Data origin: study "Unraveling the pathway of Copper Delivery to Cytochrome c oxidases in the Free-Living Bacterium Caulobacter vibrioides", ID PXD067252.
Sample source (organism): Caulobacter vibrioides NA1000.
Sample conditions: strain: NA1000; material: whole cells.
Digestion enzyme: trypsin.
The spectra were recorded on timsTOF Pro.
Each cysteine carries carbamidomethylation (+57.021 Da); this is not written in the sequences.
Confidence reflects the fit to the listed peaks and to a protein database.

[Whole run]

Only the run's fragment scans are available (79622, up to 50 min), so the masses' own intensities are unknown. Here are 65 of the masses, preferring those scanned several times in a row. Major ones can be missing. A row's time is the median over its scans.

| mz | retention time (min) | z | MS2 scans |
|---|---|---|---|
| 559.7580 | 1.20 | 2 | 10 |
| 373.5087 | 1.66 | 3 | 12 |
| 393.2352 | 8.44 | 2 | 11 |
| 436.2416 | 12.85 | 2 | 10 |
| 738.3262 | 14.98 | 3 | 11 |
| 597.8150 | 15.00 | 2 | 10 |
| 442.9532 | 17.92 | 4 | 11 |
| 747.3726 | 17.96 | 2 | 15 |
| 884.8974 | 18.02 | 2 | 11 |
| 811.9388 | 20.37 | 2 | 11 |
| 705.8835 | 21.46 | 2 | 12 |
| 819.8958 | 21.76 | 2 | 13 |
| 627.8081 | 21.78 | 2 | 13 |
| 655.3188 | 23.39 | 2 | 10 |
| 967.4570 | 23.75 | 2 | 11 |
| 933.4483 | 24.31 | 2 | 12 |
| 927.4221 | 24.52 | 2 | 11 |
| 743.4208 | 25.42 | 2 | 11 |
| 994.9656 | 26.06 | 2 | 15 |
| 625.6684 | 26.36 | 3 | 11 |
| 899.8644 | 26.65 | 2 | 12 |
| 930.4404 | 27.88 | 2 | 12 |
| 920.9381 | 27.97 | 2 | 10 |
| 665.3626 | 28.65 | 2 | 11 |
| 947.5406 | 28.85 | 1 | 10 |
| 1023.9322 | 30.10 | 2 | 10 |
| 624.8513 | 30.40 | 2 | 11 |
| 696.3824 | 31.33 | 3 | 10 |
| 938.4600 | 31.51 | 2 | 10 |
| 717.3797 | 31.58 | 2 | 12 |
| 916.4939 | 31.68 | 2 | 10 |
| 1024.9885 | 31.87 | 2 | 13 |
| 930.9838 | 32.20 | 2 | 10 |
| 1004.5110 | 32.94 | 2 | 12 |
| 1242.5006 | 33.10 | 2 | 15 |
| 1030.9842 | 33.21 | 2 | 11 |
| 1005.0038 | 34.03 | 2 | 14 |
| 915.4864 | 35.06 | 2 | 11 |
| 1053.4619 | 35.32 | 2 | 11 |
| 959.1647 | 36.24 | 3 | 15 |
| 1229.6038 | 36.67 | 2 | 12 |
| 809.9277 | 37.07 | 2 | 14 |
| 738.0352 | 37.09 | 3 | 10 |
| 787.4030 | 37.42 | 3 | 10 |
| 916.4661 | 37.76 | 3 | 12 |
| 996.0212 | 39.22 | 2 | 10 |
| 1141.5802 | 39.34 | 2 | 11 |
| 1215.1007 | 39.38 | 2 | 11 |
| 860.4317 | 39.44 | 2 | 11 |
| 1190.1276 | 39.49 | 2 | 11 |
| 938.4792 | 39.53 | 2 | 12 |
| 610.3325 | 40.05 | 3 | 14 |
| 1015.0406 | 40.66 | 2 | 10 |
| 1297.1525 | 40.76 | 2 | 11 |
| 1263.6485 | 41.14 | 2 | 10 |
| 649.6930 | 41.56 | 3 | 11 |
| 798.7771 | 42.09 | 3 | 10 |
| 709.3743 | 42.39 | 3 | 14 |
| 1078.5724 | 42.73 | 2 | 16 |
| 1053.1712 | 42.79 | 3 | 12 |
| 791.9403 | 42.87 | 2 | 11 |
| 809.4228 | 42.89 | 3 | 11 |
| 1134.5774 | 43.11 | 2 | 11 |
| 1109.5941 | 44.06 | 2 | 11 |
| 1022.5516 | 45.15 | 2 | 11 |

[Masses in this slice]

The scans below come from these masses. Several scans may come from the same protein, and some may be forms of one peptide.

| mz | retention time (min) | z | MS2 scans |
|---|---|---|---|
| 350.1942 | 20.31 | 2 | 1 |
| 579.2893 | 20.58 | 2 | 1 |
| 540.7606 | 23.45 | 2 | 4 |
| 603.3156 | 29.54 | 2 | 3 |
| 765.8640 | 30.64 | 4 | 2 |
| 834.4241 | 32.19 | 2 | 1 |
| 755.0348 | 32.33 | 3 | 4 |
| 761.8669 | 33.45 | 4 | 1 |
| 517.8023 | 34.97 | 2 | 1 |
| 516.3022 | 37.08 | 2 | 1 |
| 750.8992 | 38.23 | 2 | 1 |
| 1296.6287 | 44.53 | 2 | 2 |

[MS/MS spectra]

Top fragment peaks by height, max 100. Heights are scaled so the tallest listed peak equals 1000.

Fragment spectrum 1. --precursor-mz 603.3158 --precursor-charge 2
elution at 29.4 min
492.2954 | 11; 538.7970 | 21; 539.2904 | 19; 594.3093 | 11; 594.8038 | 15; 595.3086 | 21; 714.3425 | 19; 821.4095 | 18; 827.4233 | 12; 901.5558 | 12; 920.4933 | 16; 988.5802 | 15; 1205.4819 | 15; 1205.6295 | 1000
Call: ERVEAELFGR, 90%
Ions assigned:
y4 492.2954
y9²⁺ 538.7970
p-H2O²⁺ 594.3093
p-NH3²⁺ 594.8038
p-NH3²⁺ isotope 595.3086
b6 714.3425
y7 821.4095
b7 827.4233
y8 920.4933
p 1205.6295

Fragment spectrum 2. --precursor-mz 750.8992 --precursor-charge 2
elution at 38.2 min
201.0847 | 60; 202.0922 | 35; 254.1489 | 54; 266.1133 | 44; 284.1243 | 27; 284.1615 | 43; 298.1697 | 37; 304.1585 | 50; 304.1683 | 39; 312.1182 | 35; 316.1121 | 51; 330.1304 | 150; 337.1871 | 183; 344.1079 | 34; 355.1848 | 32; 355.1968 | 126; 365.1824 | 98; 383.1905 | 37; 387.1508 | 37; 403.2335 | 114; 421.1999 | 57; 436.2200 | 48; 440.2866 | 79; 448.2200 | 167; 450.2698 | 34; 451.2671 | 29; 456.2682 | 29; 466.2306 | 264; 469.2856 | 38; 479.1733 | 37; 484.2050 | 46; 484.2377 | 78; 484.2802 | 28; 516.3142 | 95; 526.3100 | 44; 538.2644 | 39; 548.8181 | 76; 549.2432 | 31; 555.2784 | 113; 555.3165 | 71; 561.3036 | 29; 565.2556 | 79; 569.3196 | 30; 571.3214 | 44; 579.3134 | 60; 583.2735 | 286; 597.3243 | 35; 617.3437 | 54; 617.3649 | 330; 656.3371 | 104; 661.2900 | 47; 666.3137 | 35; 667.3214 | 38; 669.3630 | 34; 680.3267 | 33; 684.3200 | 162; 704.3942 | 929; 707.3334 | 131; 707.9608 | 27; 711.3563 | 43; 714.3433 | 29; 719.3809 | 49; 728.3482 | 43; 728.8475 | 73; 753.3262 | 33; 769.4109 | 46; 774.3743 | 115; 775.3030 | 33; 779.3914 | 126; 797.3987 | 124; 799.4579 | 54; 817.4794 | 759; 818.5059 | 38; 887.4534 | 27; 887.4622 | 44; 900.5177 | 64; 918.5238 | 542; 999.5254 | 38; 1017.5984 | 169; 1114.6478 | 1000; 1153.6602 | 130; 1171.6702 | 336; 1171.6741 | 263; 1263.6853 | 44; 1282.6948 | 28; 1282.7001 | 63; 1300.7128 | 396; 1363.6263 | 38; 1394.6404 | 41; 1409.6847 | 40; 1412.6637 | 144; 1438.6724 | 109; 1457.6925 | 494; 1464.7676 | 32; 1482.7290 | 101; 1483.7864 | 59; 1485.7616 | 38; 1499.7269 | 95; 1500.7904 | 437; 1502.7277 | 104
Call: AEEGPVTLSTLVER, 99%
Ions assigned:
b2 201.0847
GPV internal 254.1489
EGP-H2O internal 266.1133
EGP internal 284.1243
y2 304.1585
b3-H2O 312.1182
EEG internal 316.1121
b3 330.1304
GPVT internal 355.1968
EGPV internal 383.1905
b4 387.1508
y3 403.2335
b5 484.2050
y4 516.3142
y10-H2O²⁺ 548.8181
a6 555.2784
b6 583.2735
y5 617.3649
b7-H2O 666.3137
b7 684.3200
y6 704.3942
a8 769.4109
b8-H2O 779.3914
b8 797.3987
y7 817.4794
y8-H2O 900.5177
y8 918.5238
y9 1017.5984
y10 1114.6478
y11-H2O 1153.6602
y11 1171.6702
y12-H2O 1282.7001
y12 1300.7128
p 1500.7904

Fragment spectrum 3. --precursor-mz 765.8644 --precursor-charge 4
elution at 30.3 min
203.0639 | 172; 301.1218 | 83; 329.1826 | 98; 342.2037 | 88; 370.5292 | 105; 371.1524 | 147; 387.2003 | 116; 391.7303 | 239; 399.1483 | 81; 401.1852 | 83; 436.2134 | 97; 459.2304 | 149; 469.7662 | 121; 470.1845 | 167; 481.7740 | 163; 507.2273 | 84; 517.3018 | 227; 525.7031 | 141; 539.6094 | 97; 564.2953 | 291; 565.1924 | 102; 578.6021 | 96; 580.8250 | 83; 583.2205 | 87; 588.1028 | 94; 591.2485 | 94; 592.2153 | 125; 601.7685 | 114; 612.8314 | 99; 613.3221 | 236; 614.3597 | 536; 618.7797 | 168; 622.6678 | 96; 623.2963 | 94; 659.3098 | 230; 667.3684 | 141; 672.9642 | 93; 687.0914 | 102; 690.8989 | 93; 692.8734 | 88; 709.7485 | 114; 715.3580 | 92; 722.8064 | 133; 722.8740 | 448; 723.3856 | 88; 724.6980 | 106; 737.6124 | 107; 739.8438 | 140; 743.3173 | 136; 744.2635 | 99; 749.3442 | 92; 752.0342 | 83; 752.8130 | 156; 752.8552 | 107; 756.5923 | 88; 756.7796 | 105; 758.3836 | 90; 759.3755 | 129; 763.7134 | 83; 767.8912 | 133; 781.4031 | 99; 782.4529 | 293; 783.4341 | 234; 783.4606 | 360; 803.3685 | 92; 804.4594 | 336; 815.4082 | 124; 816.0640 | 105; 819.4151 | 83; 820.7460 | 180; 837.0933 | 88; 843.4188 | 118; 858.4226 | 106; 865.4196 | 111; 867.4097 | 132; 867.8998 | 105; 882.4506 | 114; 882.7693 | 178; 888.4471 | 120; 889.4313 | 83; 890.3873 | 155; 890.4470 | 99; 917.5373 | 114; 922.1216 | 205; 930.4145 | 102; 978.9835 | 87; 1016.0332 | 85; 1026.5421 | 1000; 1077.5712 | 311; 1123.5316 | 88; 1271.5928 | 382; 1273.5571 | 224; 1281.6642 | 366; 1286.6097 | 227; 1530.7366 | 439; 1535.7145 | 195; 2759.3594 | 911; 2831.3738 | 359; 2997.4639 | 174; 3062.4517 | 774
Call: DDAPAMTAGHHIGDNIYGPTPM[Oxidation]PAVKPDR, 99%
Ions assigned:
a2 203.0639
y3 387.2003
y7²⁺ 391.7303
b4 399.1483
PAMT internal 401.1852
b5 470.1845
y10²⁺ 564.2953
y11-CH4SO²⁺ 580.8250
b6-H2O 583.2205
y11²⁺ 612.8314
y5 614.3597
y13²⁺ 722.8740
b15-H2O²⁺ 743.3173
y7 782.4529
y23³⁺ 820.7460
b17²⁺ 890.3873
y18²⁺ 978.9835
y9 1026.5421
b25²⁺ 1273.5571
y12 1281.6642
y26 2759.3594

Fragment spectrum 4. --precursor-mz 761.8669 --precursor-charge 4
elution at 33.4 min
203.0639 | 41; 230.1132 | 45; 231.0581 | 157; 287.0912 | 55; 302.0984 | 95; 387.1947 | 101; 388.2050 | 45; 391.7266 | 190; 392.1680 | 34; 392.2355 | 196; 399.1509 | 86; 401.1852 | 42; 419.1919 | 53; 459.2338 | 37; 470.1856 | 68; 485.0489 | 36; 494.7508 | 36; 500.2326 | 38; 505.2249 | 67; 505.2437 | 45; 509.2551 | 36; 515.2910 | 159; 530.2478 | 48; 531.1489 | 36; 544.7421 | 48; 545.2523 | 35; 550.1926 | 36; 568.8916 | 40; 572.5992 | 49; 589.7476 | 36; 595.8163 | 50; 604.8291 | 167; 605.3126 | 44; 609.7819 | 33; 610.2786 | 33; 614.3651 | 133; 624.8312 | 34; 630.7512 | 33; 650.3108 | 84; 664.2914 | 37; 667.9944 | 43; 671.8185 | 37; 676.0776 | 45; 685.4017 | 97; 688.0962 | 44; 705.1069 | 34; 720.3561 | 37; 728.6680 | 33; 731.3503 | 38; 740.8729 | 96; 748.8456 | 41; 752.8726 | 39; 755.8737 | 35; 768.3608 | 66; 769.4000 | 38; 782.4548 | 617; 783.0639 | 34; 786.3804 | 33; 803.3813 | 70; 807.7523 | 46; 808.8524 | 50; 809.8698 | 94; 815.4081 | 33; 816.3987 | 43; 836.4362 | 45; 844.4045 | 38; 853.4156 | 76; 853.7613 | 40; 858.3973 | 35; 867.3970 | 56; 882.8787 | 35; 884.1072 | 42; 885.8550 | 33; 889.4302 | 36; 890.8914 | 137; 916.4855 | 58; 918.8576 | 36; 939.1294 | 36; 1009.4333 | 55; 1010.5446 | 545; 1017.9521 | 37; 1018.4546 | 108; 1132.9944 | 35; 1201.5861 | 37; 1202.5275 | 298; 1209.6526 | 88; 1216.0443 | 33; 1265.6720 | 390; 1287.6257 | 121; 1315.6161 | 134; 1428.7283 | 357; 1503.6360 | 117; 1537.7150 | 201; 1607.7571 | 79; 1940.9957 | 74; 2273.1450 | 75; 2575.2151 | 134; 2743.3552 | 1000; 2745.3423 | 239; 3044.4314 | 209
Against scan 3, this peptide measures about 15.99 Da lighter. Recurring here: that scan's b4, b5, y3, y5, y7 and y7²⁺. Moved by the same mass, divided by the ion's charge: scan 3's y9 to 1010.5446, y11²⁺ to 604.8291, y12 to 1265.6720, y23³⁺ to 815.4081, y26 to 2743.3552.
Call: DDAPAMTAGHHIGDNIYGPTPMPAVKPDR, 99%
Ions assigned:
a2 203.0639
TAG internal 230.1132
b2 231.0581
b3 302.0984
y3 387.1947
y7²⁺ 391.7266
b4 399.1509
PAMT internal 401.1852
YGPT internal 419.1919
b5 470.1856
y4 515.2910
y11-H2O²⁺ 595.8163
y11²⁺ 604.8291
y5 614.3651
y12-NH3²⁺ 624.8312
y6 685.4017
y7 782.4548
b16²⁺ 808.8524
y23³⁺ 815.4081
b20-NH3²⁺ 1009.4333
y9 1010.5446
b20²⁺ 1017.9521
b24²⁺ 1216.0443
y12 1265.6720
y13 1428.7283
b15 1503.6360
y18 1940.9957
y24 2575.2151
y26 2743.3552
p 3044.4314

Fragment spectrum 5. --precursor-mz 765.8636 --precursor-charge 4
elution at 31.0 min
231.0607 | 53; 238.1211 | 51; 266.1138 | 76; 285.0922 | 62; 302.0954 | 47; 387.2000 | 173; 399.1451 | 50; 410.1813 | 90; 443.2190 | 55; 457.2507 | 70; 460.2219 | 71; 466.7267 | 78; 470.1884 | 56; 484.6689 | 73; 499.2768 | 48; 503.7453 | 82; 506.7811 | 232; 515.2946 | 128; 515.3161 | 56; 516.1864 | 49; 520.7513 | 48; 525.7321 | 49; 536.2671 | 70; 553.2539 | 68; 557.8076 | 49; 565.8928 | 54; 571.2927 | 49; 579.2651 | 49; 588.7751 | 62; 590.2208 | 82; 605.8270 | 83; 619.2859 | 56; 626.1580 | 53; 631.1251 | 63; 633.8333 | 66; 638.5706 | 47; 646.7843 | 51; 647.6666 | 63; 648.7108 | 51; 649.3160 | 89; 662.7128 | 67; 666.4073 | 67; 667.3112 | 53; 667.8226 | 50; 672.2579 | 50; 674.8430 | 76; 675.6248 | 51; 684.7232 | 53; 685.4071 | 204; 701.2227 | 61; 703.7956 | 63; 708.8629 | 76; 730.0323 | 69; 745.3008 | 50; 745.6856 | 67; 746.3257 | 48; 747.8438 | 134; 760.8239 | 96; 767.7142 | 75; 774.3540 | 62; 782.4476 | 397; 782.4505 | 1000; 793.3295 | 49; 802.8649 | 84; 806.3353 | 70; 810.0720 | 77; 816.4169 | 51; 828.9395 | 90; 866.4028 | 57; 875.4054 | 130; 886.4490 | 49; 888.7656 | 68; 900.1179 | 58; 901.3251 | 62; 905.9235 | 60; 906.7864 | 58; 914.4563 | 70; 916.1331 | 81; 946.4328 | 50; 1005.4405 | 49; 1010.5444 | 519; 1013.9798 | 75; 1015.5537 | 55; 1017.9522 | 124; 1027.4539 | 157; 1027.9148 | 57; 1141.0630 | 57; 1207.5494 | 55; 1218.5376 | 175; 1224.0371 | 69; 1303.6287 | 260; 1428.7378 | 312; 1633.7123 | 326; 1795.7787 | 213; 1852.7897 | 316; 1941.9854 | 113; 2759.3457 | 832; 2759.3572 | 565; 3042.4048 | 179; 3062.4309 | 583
Same precursor as scan 3. A modification may sit on another residue here, which would move the fragments between the two sites. The peaks in common include scan 3's b4, b5, y3, y7 and y26.
Call: DDAPAM[Oxidation]TAGHHIGDNIYGPTPMPAVKPDR, 99%
Ions assigned:
b2 231.0607
b3 302.0954
y3 387.2000
b4 399.1451
y8²⁺ 457.2507
b5 470.1884
y4 515.2946
y18³⁺ 647.6666
y6 685.4071
y7 782.4505
y17²⁺ 914.4563
y9 1010.5444
b24²⁺ 1224.0371
y13 1428.7378
b17 1795.7787
b18 1852.7897
y26 2759.3457

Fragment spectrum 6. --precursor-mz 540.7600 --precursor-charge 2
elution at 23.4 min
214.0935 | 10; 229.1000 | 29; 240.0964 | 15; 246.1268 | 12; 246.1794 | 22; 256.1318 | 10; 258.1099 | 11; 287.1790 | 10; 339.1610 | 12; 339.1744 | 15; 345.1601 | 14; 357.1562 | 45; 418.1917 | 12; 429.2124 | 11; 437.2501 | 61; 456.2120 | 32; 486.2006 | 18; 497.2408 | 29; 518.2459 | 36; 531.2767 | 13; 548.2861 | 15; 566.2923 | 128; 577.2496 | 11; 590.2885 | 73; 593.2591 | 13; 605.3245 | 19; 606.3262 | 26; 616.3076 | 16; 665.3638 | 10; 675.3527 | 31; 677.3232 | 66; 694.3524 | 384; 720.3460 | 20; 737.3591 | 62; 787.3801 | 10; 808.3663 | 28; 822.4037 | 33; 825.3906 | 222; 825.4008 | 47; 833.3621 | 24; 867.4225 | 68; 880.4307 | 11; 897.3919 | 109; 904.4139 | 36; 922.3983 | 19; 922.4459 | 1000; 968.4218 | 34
Call: SAPMQEVYR, 99%
Ions assigned:
PM internal 229.1000
QE-H2O internal 240.0964
b3 256.1318
QE internal 258.1099
y5-NH3²⁺ 339.1610
PMQ internal 357.1562
y3 437.2501
PMQE internal 486.2006
y8²⁺ 497.2408
y4-H2O 548.2861
y4 566.2923
y5-NH3 677.3232
y5 694.3524
y6-NH3 808.3663
y6 825.3906
y7 922.4459

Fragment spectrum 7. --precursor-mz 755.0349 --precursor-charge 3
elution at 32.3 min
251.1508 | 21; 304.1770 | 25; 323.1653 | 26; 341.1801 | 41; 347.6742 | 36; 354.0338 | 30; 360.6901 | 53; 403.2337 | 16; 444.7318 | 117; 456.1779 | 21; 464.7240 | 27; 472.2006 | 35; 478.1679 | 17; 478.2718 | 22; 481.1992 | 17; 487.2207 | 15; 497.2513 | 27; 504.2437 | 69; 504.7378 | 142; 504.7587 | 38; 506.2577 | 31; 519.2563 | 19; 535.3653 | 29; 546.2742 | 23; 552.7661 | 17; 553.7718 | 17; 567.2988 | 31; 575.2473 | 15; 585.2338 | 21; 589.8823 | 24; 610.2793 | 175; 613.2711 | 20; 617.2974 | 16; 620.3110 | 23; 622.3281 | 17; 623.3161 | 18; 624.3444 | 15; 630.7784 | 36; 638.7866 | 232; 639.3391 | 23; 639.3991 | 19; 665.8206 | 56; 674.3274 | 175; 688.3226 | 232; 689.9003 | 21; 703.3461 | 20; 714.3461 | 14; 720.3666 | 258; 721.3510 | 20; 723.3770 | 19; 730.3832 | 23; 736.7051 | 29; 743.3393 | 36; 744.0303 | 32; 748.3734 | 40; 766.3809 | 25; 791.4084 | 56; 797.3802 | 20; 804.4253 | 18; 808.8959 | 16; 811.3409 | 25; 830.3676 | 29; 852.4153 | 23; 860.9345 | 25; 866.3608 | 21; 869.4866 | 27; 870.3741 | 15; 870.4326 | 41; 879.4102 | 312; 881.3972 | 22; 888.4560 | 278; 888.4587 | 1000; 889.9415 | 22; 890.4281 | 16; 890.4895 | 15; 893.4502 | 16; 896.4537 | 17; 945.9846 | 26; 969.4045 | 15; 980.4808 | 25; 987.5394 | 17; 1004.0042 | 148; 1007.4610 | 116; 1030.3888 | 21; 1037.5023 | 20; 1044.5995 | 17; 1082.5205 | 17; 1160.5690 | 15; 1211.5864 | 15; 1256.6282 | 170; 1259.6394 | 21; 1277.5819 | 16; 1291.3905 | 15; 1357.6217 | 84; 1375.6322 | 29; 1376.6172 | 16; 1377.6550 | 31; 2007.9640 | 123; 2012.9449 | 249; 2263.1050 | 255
Call: HLASHFADQPDGVPAPGLYDR, 99%
Ions assigned:
b2 251.1508
b3-H2O 304.1770
y6²⁺ 360.6901
y8²⁺ 444.7318
b9²⁺ 504.2437
b5 546.2742
b10²⁺ 552.7661
b11²⁺ 610.2793
y12-NH3²⁺ 620.3110
y5 623.3161
b12²⁺ 638.7866
b13²⁺ 688.3226
y6-NH3 703.3461
y6 720.3666
y7 791.4084
b8 879.4102
y8 888.4587
y9 987.5394
b9 1007.4610
y12 1256.6282
b13-H2O 1357.6217
b13 1375.6322
y19 2012.9449
p 2263.1050

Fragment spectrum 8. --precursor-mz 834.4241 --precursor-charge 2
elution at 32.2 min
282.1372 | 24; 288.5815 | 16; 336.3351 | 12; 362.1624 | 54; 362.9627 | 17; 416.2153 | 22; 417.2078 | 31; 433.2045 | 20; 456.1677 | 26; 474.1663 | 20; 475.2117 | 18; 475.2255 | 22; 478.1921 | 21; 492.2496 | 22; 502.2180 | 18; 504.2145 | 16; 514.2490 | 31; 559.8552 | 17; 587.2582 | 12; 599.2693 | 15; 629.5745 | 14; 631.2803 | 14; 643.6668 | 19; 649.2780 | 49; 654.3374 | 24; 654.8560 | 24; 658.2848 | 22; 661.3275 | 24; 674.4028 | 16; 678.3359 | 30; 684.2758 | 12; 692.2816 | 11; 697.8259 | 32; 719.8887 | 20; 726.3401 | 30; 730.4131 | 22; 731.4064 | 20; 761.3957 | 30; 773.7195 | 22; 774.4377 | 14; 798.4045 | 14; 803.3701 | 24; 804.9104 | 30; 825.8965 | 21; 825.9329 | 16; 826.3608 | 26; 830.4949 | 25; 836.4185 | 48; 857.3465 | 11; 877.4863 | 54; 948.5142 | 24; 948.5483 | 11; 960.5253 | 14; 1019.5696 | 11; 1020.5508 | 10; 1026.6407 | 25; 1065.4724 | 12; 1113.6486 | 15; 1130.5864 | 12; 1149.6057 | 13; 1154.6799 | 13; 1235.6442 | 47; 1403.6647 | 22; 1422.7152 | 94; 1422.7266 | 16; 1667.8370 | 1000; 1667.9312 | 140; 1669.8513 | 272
Call: FVDASEAAFNKELAR, 90%
Ions assigned:
b3 362.1624
b4 433.2045
b5-H2O 502.2180
b6-H2O 631.2803
b6 649.2780
y6 730.4131
p-NH3²⁺ 825.8965
y7 877.4863
y8 948.5142
y9 1019.5696
y10-H2O 1130.5864
y11 1235.6442
y13-H2O 1403.6647
b13 1422.7152
p 1667.8370

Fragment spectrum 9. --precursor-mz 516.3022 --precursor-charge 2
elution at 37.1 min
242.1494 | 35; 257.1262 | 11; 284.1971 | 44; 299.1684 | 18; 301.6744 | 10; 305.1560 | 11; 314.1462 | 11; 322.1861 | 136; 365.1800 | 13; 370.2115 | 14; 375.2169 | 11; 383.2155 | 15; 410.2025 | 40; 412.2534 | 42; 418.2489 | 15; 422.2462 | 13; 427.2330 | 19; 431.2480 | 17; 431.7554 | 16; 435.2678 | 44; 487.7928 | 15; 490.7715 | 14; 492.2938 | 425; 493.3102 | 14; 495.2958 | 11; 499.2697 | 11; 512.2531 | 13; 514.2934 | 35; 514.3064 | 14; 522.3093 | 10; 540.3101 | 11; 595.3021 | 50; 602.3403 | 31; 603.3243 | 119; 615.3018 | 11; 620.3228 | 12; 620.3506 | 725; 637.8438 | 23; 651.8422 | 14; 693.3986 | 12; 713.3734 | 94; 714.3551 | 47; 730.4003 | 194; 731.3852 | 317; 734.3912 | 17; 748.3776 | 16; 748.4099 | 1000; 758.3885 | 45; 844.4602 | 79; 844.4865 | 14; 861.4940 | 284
Call: GLIQQGLFR, 99%
Ions assigned:
IQ internal 242.1494
QQ internal 257.1262
b3 284.1971
QGL internal 299.1684
y2-NH3 305.1560
QQG internal 314.1462
y2 322.1861
b4 412.2534
y3-NH3 418.2489
y7²⁺ 431.2480
y3 435.2678
y8²⁺ 487.7928
y4 492.2938
b5-H2O 522.3093
b5 540.3101
y5-NH3 603.3243
y5 620.3506
b7-NH3 693.3986
y6-NH3 731.3852
y6 748.4099
y7-NH3 844.4602
y7 861.4940

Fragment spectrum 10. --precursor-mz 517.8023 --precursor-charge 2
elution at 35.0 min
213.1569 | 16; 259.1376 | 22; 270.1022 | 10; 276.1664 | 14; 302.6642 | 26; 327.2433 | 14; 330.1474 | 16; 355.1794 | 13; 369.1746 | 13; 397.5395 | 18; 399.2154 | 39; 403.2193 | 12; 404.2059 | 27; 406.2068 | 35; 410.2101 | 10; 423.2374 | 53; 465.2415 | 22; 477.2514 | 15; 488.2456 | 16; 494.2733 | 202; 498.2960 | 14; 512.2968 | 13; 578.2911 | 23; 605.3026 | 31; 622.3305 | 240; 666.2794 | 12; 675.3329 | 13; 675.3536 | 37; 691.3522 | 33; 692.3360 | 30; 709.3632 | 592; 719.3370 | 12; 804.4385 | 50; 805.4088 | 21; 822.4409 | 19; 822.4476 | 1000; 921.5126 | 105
Call: LVLSQAFTR, 99%
Ions assigned:
b2 213.1569
y2-NH3 259.1376
y2 276.1664
y5-H2O²⁺ 302.6642
y6²⁺ 355.1794
y7-NH3²⁺ 403.2193
y3-NH3 406.2068
y3 423.2374
y4-NH3 477.2514
y4 494.2733
y5-NH3 605.3026
y5 622.3305
y6-H2O 691.3522
y6-NH3 692.3360
y6 709.3632
y7-H2O 804.4385
y7-NH3 805.4088
y7 822.4476
y8 921.5126

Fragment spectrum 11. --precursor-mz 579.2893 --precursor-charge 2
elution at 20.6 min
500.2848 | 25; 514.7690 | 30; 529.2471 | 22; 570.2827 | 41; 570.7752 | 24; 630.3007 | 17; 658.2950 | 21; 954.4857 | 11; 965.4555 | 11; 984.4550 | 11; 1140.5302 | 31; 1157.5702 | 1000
Call: EGWREPVER, 90%
Ions assigned:
y4 500.2848
y8²⁺ 514.7690
b4 529.2471
p-H2O²⁺ 570.2827
p-NH3²⁺ 570.7752
a5 630.3007
b5 658.2950
y7-NH3 954.4857
b8-H2O 965.4555
p 1157.5702

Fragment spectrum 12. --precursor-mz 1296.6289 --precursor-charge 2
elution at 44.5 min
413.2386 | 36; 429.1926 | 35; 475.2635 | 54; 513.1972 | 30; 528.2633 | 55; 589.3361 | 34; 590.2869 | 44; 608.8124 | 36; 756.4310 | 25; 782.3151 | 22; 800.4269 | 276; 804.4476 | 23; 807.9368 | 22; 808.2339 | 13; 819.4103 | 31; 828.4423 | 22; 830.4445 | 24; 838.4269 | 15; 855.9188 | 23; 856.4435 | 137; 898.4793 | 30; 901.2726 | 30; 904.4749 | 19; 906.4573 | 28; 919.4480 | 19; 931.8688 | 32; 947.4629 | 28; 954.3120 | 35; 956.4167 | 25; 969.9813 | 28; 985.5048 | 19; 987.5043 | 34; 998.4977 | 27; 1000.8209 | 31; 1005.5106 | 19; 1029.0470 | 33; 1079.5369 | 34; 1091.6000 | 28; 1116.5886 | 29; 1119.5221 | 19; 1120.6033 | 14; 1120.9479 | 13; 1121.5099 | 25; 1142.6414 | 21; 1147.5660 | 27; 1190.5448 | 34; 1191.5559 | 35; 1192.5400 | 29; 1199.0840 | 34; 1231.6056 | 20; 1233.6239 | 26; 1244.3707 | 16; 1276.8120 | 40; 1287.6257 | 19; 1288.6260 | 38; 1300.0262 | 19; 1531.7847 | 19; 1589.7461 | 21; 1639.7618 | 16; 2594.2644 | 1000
Call: LVEADGGTLFLDEIGDM[Oxidation]PLDAQTR, 99%
Ions assigned:
b4 413.2386
y4 475.2635
b5 528.2633
y5 590.2869
y7 800.4269
a9 828.4423
b9-H2O 838.4269
b9 856.4435
y8 947.4629
b10-H2O 985.5048
b11 1116.5886
y10 1119.5221
y22²⁺ 1190.5448
b12 1231.6056
p-H2O²⁺ 1287.6257
y14 1589.7461

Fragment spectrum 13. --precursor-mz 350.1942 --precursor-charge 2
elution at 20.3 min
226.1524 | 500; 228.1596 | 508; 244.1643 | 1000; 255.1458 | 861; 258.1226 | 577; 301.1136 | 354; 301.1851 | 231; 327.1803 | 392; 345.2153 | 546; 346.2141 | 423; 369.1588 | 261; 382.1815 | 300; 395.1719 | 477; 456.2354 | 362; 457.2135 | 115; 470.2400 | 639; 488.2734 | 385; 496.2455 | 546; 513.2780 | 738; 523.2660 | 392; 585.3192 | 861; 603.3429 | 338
Call: QQAAGPK, 90%
Ions assigned:
y2 244.1643
y3 301.1851

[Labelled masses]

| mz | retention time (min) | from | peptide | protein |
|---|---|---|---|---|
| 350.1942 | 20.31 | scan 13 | QQAAGPK | Beta-lactamase, type II (A0A0H3C8I8) |
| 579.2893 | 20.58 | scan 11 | EGWREPVER | Glycosyltransferase involved in cell wall biogenesis (A0A0H3C6E9) |
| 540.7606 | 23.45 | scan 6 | SAPMQEVYR | ntrC |
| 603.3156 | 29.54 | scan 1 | ERVEAELFGR | ntrC |
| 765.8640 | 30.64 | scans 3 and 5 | DDAPAM[Oxidation]TAGHHIGDNIYGPTPMPAVKPDR | Beta-lactamase, type II (A0A0H3C8I8) |
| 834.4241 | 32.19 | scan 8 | FVDASEAAFNKELAR | Beta-lactamase, type II (A0A0H3C8I8) |
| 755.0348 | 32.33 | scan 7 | HLASHFADQPDGVPAPGLYDR | ntrC |
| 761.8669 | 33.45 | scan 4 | DDAPAMTAGHHIGDNIYGPTPMPAVKPDR | Beta-lactamase, type II (A0A0H3C8I8) |
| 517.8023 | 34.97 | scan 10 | LVLSQAFTR | ntrC |
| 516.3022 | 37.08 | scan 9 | GLIQQGLFR | ntrC |
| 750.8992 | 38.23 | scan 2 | AEEGPVTLSTLVER | ntrC |
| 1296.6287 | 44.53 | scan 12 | LVEADGGTLFLDEIGDM[Oxidation]PLDAQTR | ntrC |

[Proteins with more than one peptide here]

- Scans 1, 2, 6, 7, 9, 10 and 12: 7 peptides of DNA-binding transcriptional regulator NtrC (ntrC, A0A0H3C8A1). These scans cover residues 19-27, 148-156, 207-216, 224-247, 281-289 and 388-422 of its 473 residues.
- Scans 3, 4, 5, 8 and 13: 3 peptides of Beta-lactamase, type II (CCNA_02223, A0A0H3C8I8). These scans cover residues 121-149 and 267-288 of its 289 residues.